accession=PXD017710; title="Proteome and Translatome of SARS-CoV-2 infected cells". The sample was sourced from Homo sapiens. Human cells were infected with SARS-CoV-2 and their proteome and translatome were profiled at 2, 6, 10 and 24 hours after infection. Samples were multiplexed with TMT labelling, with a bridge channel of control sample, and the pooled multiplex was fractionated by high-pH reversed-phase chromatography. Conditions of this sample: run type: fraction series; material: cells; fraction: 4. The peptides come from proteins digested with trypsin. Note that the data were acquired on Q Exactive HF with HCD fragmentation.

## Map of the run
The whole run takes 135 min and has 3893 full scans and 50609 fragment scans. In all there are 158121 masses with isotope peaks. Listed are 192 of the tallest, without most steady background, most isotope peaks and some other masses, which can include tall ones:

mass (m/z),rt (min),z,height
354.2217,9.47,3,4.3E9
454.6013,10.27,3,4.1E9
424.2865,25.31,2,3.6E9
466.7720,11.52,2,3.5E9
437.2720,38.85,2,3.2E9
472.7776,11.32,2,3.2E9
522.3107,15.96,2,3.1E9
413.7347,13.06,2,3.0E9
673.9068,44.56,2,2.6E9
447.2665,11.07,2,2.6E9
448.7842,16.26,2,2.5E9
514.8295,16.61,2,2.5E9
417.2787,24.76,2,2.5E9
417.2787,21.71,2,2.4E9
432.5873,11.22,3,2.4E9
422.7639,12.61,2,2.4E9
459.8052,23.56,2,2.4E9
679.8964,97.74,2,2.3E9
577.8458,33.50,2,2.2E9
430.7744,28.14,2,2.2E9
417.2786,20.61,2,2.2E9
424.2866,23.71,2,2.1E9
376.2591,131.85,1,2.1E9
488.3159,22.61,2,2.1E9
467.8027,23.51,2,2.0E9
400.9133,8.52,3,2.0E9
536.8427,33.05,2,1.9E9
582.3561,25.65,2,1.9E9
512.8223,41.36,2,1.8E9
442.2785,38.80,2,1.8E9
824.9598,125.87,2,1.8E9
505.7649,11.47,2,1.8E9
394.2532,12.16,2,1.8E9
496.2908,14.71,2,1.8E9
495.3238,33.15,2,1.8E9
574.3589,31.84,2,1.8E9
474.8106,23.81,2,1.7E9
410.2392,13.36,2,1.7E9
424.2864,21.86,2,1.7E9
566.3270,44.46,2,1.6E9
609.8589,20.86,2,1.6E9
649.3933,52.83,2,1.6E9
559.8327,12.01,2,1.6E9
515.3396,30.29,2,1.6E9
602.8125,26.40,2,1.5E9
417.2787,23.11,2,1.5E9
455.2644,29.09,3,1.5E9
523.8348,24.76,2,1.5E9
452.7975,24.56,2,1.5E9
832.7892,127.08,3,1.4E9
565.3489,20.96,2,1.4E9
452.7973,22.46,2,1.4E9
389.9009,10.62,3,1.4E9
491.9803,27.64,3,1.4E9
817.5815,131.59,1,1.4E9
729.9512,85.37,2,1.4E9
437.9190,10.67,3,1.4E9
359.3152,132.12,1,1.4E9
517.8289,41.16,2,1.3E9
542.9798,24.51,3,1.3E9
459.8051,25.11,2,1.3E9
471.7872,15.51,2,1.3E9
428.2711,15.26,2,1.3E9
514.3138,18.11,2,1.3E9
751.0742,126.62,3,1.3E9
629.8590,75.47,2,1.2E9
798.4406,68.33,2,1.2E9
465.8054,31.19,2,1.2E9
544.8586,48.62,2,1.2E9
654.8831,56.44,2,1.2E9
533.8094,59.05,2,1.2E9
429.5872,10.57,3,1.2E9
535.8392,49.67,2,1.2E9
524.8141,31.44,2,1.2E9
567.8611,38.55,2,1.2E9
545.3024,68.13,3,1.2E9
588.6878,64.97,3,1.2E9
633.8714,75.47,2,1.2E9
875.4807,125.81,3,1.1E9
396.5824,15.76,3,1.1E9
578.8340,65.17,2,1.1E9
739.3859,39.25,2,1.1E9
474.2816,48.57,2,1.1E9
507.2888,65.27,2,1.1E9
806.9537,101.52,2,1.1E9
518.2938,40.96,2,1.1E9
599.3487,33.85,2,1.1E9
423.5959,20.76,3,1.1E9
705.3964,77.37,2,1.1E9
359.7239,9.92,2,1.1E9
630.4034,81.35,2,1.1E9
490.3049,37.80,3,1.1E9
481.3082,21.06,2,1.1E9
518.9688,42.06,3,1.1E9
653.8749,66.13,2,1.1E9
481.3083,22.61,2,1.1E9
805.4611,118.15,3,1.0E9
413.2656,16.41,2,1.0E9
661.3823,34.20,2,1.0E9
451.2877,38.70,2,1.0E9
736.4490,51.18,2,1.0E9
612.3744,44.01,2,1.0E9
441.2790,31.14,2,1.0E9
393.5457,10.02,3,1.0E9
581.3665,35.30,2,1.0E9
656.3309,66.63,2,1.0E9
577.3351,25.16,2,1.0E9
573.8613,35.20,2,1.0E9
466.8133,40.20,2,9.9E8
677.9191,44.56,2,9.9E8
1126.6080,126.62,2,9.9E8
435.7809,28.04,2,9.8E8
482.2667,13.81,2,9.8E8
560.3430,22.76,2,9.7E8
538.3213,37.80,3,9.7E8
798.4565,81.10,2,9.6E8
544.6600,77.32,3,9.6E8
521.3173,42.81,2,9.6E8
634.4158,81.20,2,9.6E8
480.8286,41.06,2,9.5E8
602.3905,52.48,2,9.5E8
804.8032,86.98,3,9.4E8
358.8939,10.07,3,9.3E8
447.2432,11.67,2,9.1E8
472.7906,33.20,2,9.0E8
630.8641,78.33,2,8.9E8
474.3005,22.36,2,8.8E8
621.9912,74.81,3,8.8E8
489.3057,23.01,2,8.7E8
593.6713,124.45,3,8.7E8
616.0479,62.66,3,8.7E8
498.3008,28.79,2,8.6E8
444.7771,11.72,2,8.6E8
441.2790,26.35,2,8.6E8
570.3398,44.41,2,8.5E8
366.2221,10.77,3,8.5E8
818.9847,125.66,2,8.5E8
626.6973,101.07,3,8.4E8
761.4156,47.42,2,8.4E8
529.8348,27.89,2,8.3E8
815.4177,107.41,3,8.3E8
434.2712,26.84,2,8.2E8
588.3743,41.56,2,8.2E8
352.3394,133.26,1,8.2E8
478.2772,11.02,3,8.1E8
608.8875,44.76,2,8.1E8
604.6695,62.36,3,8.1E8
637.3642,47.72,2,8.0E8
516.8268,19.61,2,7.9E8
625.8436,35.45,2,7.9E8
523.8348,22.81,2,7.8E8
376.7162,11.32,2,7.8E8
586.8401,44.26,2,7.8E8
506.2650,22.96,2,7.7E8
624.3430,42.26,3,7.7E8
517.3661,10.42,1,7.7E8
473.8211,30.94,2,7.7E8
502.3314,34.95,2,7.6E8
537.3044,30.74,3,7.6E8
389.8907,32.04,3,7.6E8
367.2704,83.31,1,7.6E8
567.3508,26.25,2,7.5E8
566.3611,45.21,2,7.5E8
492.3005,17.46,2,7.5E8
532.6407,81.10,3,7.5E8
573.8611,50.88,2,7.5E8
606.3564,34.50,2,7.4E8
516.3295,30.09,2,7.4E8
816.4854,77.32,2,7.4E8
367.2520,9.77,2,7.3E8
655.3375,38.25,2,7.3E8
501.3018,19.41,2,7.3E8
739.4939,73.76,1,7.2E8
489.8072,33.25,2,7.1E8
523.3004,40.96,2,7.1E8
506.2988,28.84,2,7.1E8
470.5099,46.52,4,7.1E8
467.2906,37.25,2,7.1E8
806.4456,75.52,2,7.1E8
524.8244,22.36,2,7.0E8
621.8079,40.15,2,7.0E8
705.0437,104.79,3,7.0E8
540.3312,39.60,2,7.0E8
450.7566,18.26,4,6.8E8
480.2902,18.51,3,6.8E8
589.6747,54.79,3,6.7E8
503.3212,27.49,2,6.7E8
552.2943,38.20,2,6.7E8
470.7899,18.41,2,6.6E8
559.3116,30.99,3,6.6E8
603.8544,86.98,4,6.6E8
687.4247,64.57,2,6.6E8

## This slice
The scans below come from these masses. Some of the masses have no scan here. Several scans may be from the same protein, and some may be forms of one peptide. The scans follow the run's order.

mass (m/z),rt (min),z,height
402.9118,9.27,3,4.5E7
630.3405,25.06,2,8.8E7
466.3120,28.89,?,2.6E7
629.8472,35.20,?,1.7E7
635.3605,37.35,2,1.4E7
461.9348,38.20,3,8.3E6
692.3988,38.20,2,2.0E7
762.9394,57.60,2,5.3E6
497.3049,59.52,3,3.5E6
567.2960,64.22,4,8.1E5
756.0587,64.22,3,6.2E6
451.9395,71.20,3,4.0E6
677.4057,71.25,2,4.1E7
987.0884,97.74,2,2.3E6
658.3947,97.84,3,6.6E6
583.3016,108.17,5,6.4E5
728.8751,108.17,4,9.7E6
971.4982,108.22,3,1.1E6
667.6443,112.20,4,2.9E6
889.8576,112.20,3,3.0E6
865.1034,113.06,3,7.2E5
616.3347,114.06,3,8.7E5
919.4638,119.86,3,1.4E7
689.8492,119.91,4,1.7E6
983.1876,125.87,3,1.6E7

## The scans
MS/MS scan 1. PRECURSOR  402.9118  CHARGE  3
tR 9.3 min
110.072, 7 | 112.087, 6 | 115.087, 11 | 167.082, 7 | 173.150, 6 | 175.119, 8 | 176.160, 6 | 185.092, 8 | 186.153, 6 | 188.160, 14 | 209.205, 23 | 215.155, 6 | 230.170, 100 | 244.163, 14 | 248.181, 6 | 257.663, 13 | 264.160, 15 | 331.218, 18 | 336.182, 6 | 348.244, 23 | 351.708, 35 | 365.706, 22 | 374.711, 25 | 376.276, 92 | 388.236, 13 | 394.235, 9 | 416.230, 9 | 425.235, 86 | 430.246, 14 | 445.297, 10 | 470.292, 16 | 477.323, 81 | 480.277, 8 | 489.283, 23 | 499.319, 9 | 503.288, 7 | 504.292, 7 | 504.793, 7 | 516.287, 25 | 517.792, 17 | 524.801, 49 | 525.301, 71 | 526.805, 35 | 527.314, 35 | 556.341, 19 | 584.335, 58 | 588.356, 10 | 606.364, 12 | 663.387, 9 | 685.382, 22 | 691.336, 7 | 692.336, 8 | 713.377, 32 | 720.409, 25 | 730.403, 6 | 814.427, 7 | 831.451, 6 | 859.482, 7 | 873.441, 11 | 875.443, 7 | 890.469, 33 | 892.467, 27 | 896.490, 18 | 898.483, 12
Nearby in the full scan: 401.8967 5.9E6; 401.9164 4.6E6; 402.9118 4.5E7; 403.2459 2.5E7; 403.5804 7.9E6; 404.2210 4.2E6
Top hit: (+229.16)-TRGGETK(+229.16), confident
Source protein: Filamin-C (FLNC, Q14315)
Identified fragments: 376.28 y1 | 477.32 y2 | 606.36 y3 | 663.39 y4 | 720.41 y5 | 331.22 b1 | 244.16 b2^2+ | 730.40 b5 | 365.71 b5^2+ | 831.45 b6 | 416.23 b6^2+ | 588.36 y3-18 | 859.48 y6-17 | 430.25 y6-17^2+ | 470.29 b2-17 | 527.31 b3-17 | 264.16 b3-17^2+ | 584.34 b4-17 | 713.38 b5-17 | 814.43 b6-17 | 112.09 Imm-R-17 | 230.17 whole tag

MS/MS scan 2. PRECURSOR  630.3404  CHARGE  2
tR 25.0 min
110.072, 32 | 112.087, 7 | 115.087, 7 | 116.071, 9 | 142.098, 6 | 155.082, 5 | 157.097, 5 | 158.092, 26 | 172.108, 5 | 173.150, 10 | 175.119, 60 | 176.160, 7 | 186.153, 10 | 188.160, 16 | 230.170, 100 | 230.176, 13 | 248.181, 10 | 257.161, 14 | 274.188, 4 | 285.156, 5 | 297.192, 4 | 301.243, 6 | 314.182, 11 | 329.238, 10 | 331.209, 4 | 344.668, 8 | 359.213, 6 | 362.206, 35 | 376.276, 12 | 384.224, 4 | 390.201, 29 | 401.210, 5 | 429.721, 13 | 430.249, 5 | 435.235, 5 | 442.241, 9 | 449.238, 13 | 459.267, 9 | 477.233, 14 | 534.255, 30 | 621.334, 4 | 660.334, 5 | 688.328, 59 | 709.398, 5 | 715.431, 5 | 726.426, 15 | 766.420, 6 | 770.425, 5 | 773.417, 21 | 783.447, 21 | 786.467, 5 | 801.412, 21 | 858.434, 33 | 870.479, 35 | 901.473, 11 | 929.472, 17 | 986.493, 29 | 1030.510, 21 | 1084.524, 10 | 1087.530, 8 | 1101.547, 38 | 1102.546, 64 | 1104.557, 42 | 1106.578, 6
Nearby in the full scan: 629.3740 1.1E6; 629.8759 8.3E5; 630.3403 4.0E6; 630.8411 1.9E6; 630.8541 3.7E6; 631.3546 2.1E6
Top hit: (+229.16)-C(+57.02)SGPGLGAGVR, confident
Source protein: Filamin-C (FLNC, Q14315)
Identified fragments: 175.12 y1 | 274.19 y2 | 331.21 y3 | 459.27 y5 | 726.43 y8 | 783.45 y9 | 870.48 y10 | 390.20 b1 | 477.23 b2 | 534.26 b3 | 688.33 b5 | 801.41 b6 | 858.43 b7 | 929.47 b8 | 986.49 b9 | 158.09 y1-17 | 257.16 y2-17 | 314.18 y3-17 | 442.24 y5-17 | 709.40 y8-17 | 766.42 y9-17 | 362.21 a1 | 449.24 a2 | 660.33 a5 | 773.42 a6 | 901.47 a8 | 621.33 parent-18^2+ | 155.08 int GP | 157.10 int GV | 285.16 int GAGV | 112.09 Imm-R-17 | 230.17 whole tag

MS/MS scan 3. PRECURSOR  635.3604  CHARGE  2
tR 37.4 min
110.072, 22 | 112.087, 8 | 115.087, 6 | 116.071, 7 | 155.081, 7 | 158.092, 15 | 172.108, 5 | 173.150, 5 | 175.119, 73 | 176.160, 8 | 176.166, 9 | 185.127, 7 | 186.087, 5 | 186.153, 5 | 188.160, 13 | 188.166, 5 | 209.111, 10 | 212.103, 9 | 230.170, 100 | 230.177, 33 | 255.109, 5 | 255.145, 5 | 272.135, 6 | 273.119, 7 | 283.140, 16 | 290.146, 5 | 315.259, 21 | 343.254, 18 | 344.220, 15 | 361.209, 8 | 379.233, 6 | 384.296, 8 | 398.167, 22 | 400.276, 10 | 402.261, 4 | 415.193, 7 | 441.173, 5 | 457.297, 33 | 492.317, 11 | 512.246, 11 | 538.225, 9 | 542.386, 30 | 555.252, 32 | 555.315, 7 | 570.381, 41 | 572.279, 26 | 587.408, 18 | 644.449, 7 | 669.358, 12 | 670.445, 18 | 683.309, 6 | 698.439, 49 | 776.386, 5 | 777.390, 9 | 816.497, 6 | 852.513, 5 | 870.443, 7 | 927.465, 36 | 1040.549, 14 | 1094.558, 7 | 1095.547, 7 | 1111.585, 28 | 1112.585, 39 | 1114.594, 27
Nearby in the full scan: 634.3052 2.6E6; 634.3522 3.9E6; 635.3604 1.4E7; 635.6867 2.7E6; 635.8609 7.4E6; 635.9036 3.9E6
Top hit: (+229.16)-LGGLQPGQDR, confident
Source protein: Epidermal growth factor receptor kinase substrate 8-like protein 3 (EPS8L3, Q8TE67)
Identified fragments: 175.12 y1 | 290.15 y2 | 572.28 y5 | 870.44 y8 | 927.47 y9 | 343.25 b1 | 400.28 b2 | 457.30 b3 | 570.38 b4 | 698.44 b5 | 852.51 b7 | 158.09 y1-17 | 272.14 y2-18 | 273.12 y2-17 | 555.25 y5-17 | 683.31 y6-17 | 315.26 a1 | 542.39 a4 | 670.45 a5 | 283.14 int QPG | 398.17 int PGQD | 112.09 Imm-R-17 | 230.17 whole tag

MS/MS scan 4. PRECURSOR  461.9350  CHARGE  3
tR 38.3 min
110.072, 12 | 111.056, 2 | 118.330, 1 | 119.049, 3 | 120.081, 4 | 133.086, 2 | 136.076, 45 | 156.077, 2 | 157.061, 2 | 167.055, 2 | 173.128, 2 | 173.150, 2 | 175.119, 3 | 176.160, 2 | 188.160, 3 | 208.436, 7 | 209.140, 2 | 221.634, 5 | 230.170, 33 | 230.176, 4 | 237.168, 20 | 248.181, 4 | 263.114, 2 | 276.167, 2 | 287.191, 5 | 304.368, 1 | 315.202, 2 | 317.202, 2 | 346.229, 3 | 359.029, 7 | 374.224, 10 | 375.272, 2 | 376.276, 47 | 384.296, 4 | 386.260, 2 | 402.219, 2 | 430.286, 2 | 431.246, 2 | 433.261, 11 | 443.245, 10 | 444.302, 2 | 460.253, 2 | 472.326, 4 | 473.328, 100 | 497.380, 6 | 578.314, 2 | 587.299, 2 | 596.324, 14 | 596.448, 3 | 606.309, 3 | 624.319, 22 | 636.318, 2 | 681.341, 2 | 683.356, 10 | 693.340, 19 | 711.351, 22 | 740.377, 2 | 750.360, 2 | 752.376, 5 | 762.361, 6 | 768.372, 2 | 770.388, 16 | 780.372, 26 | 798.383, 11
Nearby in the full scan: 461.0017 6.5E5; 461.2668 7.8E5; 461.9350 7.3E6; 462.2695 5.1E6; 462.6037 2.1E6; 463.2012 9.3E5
Top hit: (+229.16)-GSSYSSIPK(+229.16), confident
Source protein: Filamin-C (FLNC, Q14315)
Identified fragments: 376.28 y1 | 473.33 y2 | 237.17 y2^2+ | 287.19 b1 | 374.22 b2 | 624.32 b4 | 711.35 b5 | 798.38 b6 | 443.25 b3-18 | 606.31 b4-18 | 693.34 b5-18 | 780.37 b6-18 | 346.23 a2 | 433.26 a3 | 596.32 a4 | 683.36 a5 | 770.39 a6 | 136.08 Imm-Y | 230.17 whole tag

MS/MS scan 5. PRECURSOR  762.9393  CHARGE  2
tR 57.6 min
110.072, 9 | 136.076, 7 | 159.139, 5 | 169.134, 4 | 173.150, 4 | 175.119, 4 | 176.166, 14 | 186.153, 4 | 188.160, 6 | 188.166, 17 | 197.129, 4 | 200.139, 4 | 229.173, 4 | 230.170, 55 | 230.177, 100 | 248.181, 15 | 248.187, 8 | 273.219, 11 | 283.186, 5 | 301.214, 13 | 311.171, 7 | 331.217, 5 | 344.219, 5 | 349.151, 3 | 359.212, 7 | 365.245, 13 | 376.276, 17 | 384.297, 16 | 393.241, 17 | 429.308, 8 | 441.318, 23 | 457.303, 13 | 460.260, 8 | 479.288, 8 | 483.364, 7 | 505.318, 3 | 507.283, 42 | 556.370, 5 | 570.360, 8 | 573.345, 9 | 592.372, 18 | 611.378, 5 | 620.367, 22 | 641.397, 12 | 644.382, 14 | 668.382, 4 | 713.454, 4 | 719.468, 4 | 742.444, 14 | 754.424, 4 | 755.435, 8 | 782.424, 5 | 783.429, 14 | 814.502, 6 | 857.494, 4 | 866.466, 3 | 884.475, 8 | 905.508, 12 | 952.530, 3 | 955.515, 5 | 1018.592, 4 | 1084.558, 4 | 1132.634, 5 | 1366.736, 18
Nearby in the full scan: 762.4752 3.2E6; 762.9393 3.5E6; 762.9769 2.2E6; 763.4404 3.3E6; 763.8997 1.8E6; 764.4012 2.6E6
Top hit: (+229.16)-ETLAVNYEK(+229.16), fairly confident
Source protein: Coiled-coil domain-containing protein 6 (CCDC6, Q16204)
Identified fragments: 376.28 y1 | 505.32 y2 | 668.38 y3 | 782.42 y4 | 952.53 y6 | 359.21 b1 | 460.26 b2 | 573.35 b3 | 644.38 b4 | 857.49 b6 | 331.22 a1 | 754.42 parent-17^2+ | 136.08 Imm-Y | 230.17 whole tag

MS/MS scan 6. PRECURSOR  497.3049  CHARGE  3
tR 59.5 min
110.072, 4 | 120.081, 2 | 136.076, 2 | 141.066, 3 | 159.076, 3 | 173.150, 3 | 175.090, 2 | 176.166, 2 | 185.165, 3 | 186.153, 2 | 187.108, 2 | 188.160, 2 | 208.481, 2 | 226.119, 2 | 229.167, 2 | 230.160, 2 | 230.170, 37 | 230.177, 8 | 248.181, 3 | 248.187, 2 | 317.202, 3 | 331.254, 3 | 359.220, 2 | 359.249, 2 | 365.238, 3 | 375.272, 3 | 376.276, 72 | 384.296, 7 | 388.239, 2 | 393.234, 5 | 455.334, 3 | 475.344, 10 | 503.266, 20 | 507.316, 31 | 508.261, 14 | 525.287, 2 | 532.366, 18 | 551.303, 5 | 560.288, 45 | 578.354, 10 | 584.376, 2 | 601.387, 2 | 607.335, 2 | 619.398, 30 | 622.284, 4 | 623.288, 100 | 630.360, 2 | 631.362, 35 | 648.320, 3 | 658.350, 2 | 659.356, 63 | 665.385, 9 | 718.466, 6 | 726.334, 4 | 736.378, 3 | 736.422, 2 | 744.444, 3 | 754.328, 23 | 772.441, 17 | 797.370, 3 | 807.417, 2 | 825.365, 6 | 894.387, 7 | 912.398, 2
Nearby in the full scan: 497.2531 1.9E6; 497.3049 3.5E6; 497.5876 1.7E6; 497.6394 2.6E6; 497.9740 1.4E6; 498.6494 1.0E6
Top hit: (+229.16)-SADGVIVSGVK(+229.16), confident
Source protein: Sorting nexin-6 (SNX6, Q9UNH7)
Identified fragments: 376.28 y1 | 475.34 y2 | 532.37 y3 | 619.40 y4 | 718.47 y5 | 317.20 b1 | 388.24 b2 | 503.27 b3 | 560.29 b4 | 659.36 b5 | 772.44 b6 | 359.25 y1-17 | 601.39 y4-18 | 578.35 y10-18^2+ | 631.36 a5 | 744.44 a6 | 187.11 int VS | 230.17 whole tag

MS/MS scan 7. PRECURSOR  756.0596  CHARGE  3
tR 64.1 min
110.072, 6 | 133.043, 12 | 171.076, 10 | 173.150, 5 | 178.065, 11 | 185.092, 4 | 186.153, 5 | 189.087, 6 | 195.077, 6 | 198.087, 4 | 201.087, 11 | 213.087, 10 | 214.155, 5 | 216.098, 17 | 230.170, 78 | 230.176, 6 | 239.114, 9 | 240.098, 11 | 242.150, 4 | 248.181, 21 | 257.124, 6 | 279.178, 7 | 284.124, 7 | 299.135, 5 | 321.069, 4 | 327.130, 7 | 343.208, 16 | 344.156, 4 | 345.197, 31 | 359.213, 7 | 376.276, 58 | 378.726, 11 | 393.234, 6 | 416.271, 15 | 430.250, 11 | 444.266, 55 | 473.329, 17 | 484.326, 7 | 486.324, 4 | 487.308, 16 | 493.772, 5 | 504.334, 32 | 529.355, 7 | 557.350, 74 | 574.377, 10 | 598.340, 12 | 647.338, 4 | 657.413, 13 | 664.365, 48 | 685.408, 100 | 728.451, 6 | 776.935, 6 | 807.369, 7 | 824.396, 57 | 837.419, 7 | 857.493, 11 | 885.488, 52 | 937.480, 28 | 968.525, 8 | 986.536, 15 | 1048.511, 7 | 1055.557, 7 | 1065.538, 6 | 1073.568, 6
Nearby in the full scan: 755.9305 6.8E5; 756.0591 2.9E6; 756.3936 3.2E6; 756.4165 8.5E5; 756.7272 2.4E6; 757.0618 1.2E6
Top hit: (+229.16)-DVLQAETSQQLC(+57.02)C(+57.02)QK(+229.16), confident
Source protein: Sorting nexin-6 (SNX6, Q9UNH7)
Identified fragments: 376.28 y1 | 504.33 y2 | 664.37 y3 | 824.40 y4 | 937.48 y5 | 1065.54 y6 | 345.20 b1 | 444.27 b2 | 557.35 b3 | 685.41 b4 | 885.49 b6 | 986.54 b7 | 1073.57 b8 | 486.32 y2-18 | 487.31 y2-17 | 647.34 y3-17 | 807.37 y4-17 | 1048.51 y6-17 | 968.53 b7-18 | 1055.56 b8-18 | 416.27 a2 | 529.36 a3 | 657.41 a4 | 857.49 a6 | 171.08 int TS-18 | 189.09 int TS | 198.09 int SQ-18 | 201.09 int AE | 214.16 int LQ-28 | 216.10 int SQ | 242.15 int LQ | 257.12 int QQ | 321.07 int C(+57.02)C(+57.02) | 344.16 int SQQ | 133.04 Imm-C(cam) | 230.17 whole tag

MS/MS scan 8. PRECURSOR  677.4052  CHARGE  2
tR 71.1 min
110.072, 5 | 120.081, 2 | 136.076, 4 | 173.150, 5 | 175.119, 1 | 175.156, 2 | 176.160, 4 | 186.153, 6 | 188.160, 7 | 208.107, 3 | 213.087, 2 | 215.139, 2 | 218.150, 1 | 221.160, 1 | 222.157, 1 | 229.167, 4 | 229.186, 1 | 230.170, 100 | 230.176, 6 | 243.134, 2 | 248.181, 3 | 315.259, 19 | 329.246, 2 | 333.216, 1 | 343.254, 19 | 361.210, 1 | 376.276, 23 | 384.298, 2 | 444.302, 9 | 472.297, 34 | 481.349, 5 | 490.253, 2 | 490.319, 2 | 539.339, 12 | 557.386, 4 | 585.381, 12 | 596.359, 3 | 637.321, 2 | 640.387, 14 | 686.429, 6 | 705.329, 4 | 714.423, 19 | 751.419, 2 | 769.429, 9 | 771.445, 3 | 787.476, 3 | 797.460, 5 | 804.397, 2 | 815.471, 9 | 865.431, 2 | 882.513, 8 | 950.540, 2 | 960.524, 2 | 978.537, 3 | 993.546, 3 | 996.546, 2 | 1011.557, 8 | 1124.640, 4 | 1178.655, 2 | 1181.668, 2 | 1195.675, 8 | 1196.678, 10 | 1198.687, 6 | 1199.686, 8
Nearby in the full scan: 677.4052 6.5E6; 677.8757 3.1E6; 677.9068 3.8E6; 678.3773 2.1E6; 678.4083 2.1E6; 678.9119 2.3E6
Top hit: (+229.16)-IELETYK(+229.16), confident
Source protein: Coiled-coil domain-containing protein 6 (CCDC6, Q16204)
Identified fragments: 376.28 y1 | 539.34 y2 | 640.39 y3 | 769.43 y4 | 882.51 y5 | 1011.56 y6 | 343.25 b1 | 472.30 b2 | 585.38 b3 | 714.42 b4 | 815.47 b5 | 978.54 b6 | 751.42 y4-18 | 993.55 y6-18 | 797.46 b5-18 | 960.52 b6-18 | 315.26 a1 | 444.30 a2 | 557.39 a3 | 686.43 a4 | 787.48 a5 | 950.54 a6 | 215.14 int EL-28 | 243.13 int EL | 136.08 Imm-Y | 230.17 whole tag

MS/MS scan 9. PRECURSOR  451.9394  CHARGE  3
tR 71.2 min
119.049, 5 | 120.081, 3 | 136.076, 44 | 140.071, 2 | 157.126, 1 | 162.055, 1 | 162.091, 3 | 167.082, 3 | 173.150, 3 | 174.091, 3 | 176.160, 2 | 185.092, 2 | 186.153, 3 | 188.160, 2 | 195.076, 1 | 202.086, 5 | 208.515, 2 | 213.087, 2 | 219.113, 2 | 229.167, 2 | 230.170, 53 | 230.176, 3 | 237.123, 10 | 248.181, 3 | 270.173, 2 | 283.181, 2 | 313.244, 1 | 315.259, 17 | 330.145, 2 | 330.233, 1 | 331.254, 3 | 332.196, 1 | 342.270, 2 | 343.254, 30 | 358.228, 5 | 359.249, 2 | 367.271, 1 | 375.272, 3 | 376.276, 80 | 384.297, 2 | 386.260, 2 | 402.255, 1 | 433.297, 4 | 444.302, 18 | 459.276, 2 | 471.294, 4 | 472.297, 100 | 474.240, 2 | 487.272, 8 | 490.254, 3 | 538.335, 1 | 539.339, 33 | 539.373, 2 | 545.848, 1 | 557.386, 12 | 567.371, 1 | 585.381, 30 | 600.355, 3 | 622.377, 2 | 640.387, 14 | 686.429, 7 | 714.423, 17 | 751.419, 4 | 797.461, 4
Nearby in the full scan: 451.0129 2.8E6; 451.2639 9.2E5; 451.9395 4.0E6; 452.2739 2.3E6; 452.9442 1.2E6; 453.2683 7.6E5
The same neutral mass as scan 8, at another charge and at about the same time. Recurring here: that scan's b1, b2, b3, b4, y1, y2 and y3.
Top hit: (+229.16)-IELETYK(+229.16), confident
Source protein: Coiled-coil domain-containing protein 6 (CCDC6, Q16204)
Identified fragments: 376.28 y1 | 539.34 y2 | 270.17 y2^2+ | 640.39 y3 | 343.25 b1 | 472.30 b2 | 585.38 b3 | 714.42 b4 | 359.25 y1-17 | 622.38 y3-18 | 751.42 y4-18 | 567.37 b3-18 | 797.46 b5-18 | 315.26 a1 | 444.30 a2 | 557.39 a3 | 686.43 a4 | 136.08 Imm-Y | 230.17 whole tag

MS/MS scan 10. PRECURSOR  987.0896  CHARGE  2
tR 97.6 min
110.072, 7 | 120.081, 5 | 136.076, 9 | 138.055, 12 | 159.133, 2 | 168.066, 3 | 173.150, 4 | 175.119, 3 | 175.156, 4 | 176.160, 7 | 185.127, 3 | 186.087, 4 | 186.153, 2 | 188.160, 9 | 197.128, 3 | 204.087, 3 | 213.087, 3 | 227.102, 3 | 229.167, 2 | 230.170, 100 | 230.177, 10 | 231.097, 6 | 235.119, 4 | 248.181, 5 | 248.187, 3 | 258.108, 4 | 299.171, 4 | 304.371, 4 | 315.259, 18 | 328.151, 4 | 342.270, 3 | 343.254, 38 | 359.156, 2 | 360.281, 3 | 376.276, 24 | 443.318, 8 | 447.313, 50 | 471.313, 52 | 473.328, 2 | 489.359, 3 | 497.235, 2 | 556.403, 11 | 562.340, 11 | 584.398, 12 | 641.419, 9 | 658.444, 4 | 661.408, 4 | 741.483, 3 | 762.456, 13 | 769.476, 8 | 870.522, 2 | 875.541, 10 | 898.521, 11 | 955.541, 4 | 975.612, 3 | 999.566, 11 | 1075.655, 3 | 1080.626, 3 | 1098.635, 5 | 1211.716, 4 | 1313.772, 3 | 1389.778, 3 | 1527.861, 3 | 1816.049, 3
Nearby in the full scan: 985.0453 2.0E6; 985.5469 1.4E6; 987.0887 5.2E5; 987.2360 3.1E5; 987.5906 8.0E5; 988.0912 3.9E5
Top hit: (+229.16)-IQIGQETVITVDAK(+229.16), confident
Source protein: Filamin-C (FLNC, Q14315)
Identified fragments: 376.28 y1 | 447.31 y2 | 562.34 y3 | 661.41 y4 | 762.46 y5 | 875.54 y6 | 1075.66 y8 | 1389.78 y11 | 343.25 b1 | 471.31 b2 | 584.40 b3 | 641.42 b4 | 769.48 b5 | 898.52 b6 | 999.57 b7 | 1098.64 b8 | 1211.72 b9 | 1080.63 b8-18 | 315.26 a1 | 443.32 a2 | 556.40 a3 | 741.48 a5 | 870.52 a6 | 186.09 int GQ | 213.09 int ET-18 | 231.10 int ET | 258.11 int QE | 299.17 int QIG | 359.16 int QET | 230.17 whole tag

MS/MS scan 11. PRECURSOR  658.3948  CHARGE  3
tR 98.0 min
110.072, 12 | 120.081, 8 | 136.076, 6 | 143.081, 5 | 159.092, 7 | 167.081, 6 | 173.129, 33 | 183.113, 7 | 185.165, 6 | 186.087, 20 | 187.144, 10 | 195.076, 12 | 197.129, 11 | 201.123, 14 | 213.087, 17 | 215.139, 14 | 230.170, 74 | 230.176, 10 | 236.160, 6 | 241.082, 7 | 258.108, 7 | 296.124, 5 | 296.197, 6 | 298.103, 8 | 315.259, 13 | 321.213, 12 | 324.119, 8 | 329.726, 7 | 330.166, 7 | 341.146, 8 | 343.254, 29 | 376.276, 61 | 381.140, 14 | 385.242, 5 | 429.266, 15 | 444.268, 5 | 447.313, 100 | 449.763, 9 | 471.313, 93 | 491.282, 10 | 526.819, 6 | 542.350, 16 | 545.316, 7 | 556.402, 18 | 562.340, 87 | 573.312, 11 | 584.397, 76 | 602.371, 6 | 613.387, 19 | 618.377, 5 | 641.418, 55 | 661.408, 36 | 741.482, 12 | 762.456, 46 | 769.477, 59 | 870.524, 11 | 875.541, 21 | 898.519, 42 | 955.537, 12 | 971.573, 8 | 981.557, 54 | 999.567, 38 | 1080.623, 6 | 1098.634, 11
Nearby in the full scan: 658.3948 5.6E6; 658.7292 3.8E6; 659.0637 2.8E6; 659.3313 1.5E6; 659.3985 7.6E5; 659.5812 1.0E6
The same neutral mass as scan 10, at another charge and at about the same time. Recurring here: that scan's b7, b8, y1, y2, y3, y4, y5 and y6.
Top hit: (+229.16)-IQIGQETVITVDAK(+229.16), confident
Source protein: Filamin-C (FLNC, Q14315)
Identified fragments: 376.28 y1 | 447.31 y2 | 562.34 y3 | 661.41 y4 | 762.46 y5 | 875.54 y6 | 343.25 b1 | 471.31 b2 | 584.40 b3 | 641.42 b4 | 769.48 b5 | 898.52 b6 | 999.57 b7 | 1098.63 b8 | 545.32 y3-17 | 429.27 y6-18^2+ | 981.56 b7-18 | 1080.62 b8-18 | 315.26 a1 | 556.40 a3 | 741.48 a5 | 870.52 a6 | 971.57 a7 | 173.13 int TV-28 | 183.11 int TV-18 | 186.09 int GQ | 187.14 int IT-28 | 197.13 int IT-18 | 201.12 int TV | 215.14 int IT | 258.11 int QE | 330.17 int ETV | 230.17 whole tag

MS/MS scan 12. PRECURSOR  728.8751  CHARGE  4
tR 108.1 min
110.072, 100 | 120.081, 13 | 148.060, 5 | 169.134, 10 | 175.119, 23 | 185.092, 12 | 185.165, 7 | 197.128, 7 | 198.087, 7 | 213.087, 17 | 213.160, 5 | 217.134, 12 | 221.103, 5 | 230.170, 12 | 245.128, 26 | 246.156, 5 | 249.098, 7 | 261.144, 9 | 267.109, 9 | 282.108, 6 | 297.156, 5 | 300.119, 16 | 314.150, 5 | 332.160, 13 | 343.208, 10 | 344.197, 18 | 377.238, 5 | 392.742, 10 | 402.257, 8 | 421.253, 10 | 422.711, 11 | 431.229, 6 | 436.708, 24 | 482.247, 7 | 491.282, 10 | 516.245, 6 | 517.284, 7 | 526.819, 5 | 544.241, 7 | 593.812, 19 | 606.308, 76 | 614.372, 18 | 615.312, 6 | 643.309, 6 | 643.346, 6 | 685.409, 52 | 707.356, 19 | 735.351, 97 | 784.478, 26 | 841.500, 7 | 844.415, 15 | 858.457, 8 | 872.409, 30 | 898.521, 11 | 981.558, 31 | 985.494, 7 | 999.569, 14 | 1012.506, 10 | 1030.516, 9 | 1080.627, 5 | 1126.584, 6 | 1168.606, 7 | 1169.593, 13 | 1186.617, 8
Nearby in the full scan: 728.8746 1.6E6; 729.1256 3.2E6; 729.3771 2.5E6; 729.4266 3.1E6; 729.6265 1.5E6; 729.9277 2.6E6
Top hit: (+229.16)-FNDEHIPDSPFVVPVASLSDDARR, confident
Source protein: Filamin-C (FLNC, Q14315)
Identified fragments: 175.12 y1 | 402.26 y3 | 517.28 y4 | 1186.62 y11 | 593.81 y11^2+ | 643.35 y12^2+ | 858.46 y16^2+ | 377.24 b1 | 491.28 b2 | 606.31 b3 | 735.35 b4 | 872.41 b5 | 436.71 b5^2+ | 985.49 b6 | 1168.61 y11-18 | 1169.59 y11-17 | 707.36 a4 | 844.42 a5 | 169.13 int VP-28 | 185.09 int SP | 197.13 int VP | 213.09 int PD | 217.13 int PF-28 | 245.13 int PF | 249.10 int EH-18 | 267.11 int EH | 282.11 int PDS-18 | 300.12 int PDS | 314.15 int SPF-18 | 332.16 int SPF | 344.20 int PFV | 431.23 int SPFV | 544.24 int PDSPF | 643.31 int PDSPFV | 110.07 Imm-H | 120.08 Imm-F | 230.17 whole tag

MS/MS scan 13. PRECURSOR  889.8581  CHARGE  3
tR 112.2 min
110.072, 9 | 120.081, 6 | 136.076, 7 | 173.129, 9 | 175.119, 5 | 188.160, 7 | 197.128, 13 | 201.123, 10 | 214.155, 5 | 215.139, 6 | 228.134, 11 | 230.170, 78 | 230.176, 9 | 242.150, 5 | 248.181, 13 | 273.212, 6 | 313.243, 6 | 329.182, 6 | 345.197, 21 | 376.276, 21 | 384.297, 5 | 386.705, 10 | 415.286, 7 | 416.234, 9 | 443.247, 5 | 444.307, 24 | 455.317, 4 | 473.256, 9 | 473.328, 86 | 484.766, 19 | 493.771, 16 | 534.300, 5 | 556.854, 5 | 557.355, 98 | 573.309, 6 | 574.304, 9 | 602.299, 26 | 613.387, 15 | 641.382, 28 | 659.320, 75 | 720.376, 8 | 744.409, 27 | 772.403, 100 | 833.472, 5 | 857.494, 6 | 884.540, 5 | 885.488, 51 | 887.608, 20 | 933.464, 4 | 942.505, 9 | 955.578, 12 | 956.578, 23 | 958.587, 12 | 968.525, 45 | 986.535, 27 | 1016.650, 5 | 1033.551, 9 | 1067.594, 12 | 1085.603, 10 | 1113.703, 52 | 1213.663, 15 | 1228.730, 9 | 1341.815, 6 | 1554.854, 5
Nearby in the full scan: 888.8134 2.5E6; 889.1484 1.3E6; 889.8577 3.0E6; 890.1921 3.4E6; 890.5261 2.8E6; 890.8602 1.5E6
Top hit: (+229.16)-DAGEGLLTVQILDPEGK(+229.16)PK(+229.16), confident
Source protein: Filamin-C (FLNC, Q14315)
Identified fragments: 376.28 y1 | 473.33 y2 | 887.61 y4 | 444.31 y4^2+ | 1016.65 y5 | 1113.70 y6 | 557.36 y6^2+ | 1228.73 y7 | 1341.82 y8 | 345.20 b1 | 416.23 b2 | 473.26 b3 | 602.30 b4 | 659.32 b5 | 772.40 b6 | 885.49 b7 | 986.54 b8 | 1085.60 b9 | 1213.66 b10 | 1554.85 b13 | 455.32 y2-18 | 968.53 b8-18 | 1067.59 b9-18 | 574.30 a4 | 744.41 a6 | 857.49 a7 | 173.13 int TV-28 | 197.13 int LT-18 | 201.12 int TV | 214.16 int QI-28 | 215.14 int LT | 228.13 int VQ | 242.15 int QI | 329.18 int TVQ | 415.29 int GK(+229.16) | 641.38 int PEGK(+229.16) | 230.17 whole tag

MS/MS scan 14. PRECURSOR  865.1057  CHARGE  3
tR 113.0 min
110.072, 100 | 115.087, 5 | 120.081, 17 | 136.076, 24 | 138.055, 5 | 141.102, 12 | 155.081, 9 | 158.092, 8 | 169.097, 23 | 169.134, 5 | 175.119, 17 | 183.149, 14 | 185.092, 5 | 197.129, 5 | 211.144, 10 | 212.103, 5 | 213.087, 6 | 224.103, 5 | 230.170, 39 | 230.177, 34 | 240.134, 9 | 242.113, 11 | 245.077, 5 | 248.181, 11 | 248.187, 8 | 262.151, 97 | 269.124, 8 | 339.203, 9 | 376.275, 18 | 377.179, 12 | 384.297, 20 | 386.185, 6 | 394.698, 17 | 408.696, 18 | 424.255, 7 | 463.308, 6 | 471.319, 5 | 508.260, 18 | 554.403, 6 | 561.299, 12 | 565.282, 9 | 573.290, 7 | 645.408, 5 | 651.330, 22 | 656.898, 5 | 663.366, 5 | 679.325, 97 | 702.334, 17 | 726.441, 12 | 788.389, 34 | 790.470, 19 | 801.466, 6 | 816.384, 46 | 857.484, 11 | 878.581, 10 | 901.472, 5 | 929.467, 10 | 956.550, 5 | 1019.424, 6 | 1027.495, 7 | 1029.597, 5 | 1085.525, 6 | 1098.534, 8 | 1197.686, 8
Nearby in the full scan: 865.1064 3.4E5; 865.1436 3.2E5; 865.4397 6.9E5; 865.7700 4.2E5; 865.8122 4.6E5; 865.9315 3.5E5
Top hit: (+229.16)-YDGNHIPGSPLQFYVDAIN(+0.98)SR, confident
Source protein: Filamin-C (FLNC, Q14315)
Identified fragments: 175.12 y1 | 262.15 y2 | 377.18 y3 | 561.30 y5 | 1085.53 y9 | 508.26 b2 | 565.28 b3 | 679.33 b4 | 816.38 b5 | 408.70 b5^2+ | 929.47 b6 | 158.09 y1-17 | 651.33 a4 | 788.39 a5 | 901.47 a6 | 155.08 int PG | 183.15 int IP-28 | 185.09 int SP | 211.14 int IP | 224.10 int PGS-18 | 242.11 int PGS | 339.20 int PLQ | 110.07 Imm-H | 120.08 Imm-F | 136.08 Imm-Y | 230.17 whole tag

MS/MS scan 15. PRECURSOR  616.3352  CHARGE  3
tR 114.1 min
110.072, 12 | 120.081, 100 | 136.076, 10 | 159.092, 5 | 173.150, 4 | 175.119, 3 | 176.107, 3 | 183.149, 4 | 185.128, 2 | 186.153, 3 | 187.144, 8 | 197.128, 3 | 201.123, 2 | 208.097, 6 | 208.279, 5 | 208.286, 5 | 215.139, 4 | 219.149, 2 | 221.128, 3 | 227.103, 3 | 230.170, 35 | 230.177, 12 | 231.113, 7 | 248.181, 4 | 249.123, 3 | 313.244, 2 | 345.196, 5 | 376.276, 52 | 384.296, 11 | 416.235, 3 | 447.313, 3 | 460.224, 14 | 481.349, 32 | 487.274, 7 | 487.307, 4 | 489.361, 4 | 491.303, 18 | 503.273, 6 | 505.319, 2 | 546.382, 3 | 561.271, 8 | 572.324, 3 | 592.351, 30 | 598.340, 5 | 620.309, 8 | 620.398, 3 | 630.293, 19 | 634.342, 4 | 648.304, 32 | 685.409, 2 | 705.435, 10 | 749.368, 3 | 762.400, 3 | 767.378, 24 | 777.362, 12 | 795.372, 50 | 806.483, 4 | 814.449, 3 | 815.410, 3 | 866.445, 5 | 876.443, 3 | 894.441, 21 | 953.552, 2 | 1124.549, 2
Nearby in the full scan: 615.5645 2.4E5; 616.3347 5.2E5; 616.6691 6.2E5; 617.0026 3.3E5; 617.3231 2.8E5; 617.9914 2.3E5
Top hit: (+229.16)-DDTSFVFTLTDK(+229.16), confident
Source protein: MAP kinase-activating death domain protein (MADD, Q8WXG6)
Identified fragments: 376.28 y1 | 491.30 y2 | 592.35 y3 | 705.44 y4 | 806.48 y5 | 953.55 y6 | 345.20 b1 | 460.22 b2 | 561.27 b3 | 648.30 b4 | 795.37 b5 | 894.44 b6 | 630.29 b4-18 | 777.36 b5-18 | 1124.55 b8-18 | 620.31 a4 | 767.38 a5 | 866.45 a6 | 187.14 int TL-28 | 197.13 int TL-18 | 215.14 int TL | 221.13 int FT-28 | 231.11 int FT-18 | 249.12 int FT | 120.08 Imm-F | 230.17 whole tag

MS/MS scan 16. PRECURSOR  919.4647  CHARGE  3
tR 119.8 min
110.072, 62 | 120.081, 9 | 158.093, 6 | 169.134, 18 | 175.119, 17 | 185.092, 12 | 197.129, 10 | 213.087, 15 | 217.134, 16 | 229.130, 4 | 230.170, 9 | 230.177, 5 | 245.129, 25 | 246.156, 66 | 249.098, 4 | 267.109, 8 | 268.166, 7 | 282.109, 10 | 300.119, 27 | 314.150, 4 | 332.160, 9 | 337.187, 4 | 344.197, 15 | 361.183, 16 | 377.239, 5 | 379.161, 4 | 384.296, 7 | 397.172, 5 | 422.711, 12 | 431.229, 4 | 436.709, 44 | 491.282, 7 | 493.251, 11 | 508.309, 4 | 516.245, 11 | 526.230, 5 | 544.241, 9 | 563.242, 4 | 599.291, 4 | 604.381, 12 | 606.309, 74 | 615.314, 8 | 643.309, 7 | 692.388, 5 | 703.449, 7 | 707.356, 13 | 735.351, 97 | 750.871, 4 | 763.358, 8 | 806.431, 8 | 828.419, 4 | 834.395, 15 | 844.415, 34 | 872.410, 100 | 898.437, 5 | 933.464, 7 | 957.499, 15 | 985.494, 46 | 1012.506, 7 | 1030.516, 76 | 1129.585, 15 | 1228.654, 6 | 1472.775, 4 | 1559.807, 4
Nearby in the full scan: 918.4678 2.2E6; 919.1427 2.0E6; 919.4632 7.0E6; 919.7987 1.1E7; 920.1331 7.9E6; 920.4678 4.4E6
Compared with scan 12, this peptide measures about 156.10 Da lighter. The peaks in common include that scan's b1, b2, b3, b4, b5, b5^2+, b6 and y1. Shifted by that mass: that scan's y3 to 246.16 (y2 here), y4 to 361.18 (y3 here), y11 to 1030.52 (y10 here).
Top hit: (+229.16)-FNDEHIPDSPFVVPVASLSDDAR, confident
Source protein: Filamin-C (FLNC, Q14315)
Identified fragments: 175.12 y1 | 246.16 y2 | 361.18 y3 | 563.24 y5 | 763.36 y7 | 834.40 y8 | 933.46 y9 | 1030.52 y10 | 1129.59 y11 | 1228.65 y12 | 1472.78 y14 | 1559.81 y15 | 377.24 b1 | 491.28 b2 | 606.31 b3 | 735.35 b4 | 872.41 b5 | 436.71 b5^2+ | 985.49 b6 | 493.25 b6^2+ | 599.29 b8^2+ | 158.09 y1-17 | 229.13 y2-17 | 1012.51 y10-18 | 707.36 a4 | 844.42 a5 | 957.50 a6 | 169.13 int VP-28 | 185.09 int SP | 197.13 int VP | 213.09 int PD | 217.13 int PF-28 | 245.13 int PF | 249.10 int EH-18 | 267.11 int EH | 268.17 int PVA | 282.11 int PDS-18 | 300.12 int PDS | 314.15 int SPF-18 | 332.16 int SPF | 344.20 int PFV | 397.17 int PDSP | 431.23 int SPFV | 544.24 int PDSPF | 643.31 int PDSPFV | 110.07 Imm-H | 120.08 Imm-F | 230.17 whole tag

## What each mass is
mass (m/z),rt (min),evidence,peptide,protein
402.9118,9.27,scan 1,(+229.16)-TRGGETK(+229.16),FLNC
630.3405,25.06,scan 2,(+229.16)-C(+57.02)SGPGLGAGVR,FLNC
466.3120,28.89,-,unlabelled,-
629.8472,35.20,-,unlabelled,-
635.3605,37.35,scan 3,(+229.16)-LGGLQPGQDR,EPS8L3
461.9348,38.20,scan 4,(+229.16)-GSSYSSIPK(+229.16),FLNC
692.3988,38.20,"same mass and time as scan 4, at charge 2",(+229.16)-GSSYSSIPK(+229.16),FLNC
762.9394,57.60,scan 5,(+229.16)-ETLAVNYEK(+229.16),CCDC6
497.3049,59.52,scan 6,(+229.16)-SADGVIVSGVK(+229.16),SNX6
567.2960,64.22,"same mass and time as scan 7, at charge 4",(+229.16)-DVLQAETSQQLC(+57.02)C(+57.02)QK(+229.16),SNX6
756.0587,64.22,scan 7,(+229.16)-DVLQAETSQQLC(+57.02)C(+57.02)QK(+229.16),SNX6
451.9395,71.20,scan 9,(+229.16)-IELETYK(+229.16),CCDC6
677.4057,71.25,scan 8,(+229.16)-IELETYK(+229.16),CCDC6
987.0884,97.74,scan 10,(+229.16)-IQIGQETVITVDAK(+229.16),FLNC
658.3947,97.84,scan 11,(+229.16)-IQIGQETVITVDAK(+229.16),FLNC
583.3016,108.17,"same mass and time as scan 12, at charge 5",(+229.16)-FNDEHIPDSPFVVPVASLSDDARR,FLNC
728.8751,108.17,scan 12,(+229.16)-FNDEHIPDSPFVVPVASLSDDARR,FLNC
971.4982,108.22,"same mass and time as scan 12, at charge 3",(+229.16)-FNDEHIPDSPFVVPVASLSDDARR,FLNC
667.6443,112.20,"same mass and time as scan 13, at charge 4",(+229.16)-DAGEGLLTVQILDPEGK(+229.16)PK(+229.16),FLNC
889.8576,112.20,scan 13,(+229.16)-DAGEGLLTVQILDPEGK(+229.16)PK(+229.16),FLNC
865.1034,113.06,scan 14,(+229.16)-YDGNHIPGSPLQFYVDAIN(+0.98)SR,FLNC
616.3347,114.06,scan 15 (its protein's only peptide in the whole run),(+229.16)-DDTSFVFTLTDK(+229.16),MADD (rests on one peptide)
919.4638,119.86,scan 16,(+229.16)-FNDEHIPDSPFVVPVASLSDDAR,FLNC
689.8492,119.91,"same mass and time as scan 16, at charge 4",(+229.16)-FNDEHIPDSPFVVPVASLSDDAR,FLNC
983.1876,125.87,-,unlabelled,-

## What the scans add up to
- Scans 1, 2, 4, 10, 11, 12, 13, 14 and 16: 8 peptides of Filamin-C (FLNC, Q14315). These scans cover residues 1448-1458, 1568-1586, 1658-1671, 1840-1860, 2196-2202, 2387-2410 and 2622-2630 of its 2725 residues.
- Scans 5, 8 and 9: 2 peptides of Coiled-coil domain-containing protein 6 (CCDC6, Q16204). These scans cover residues 75-81 and 128-136 of its 474 residues.
- Scans 6 and 7: 2 peptides of Sorting nexin-6 (SNX6, Q9UNH7). These scans cover residues 194-204 and 336-350 of its 406 residues.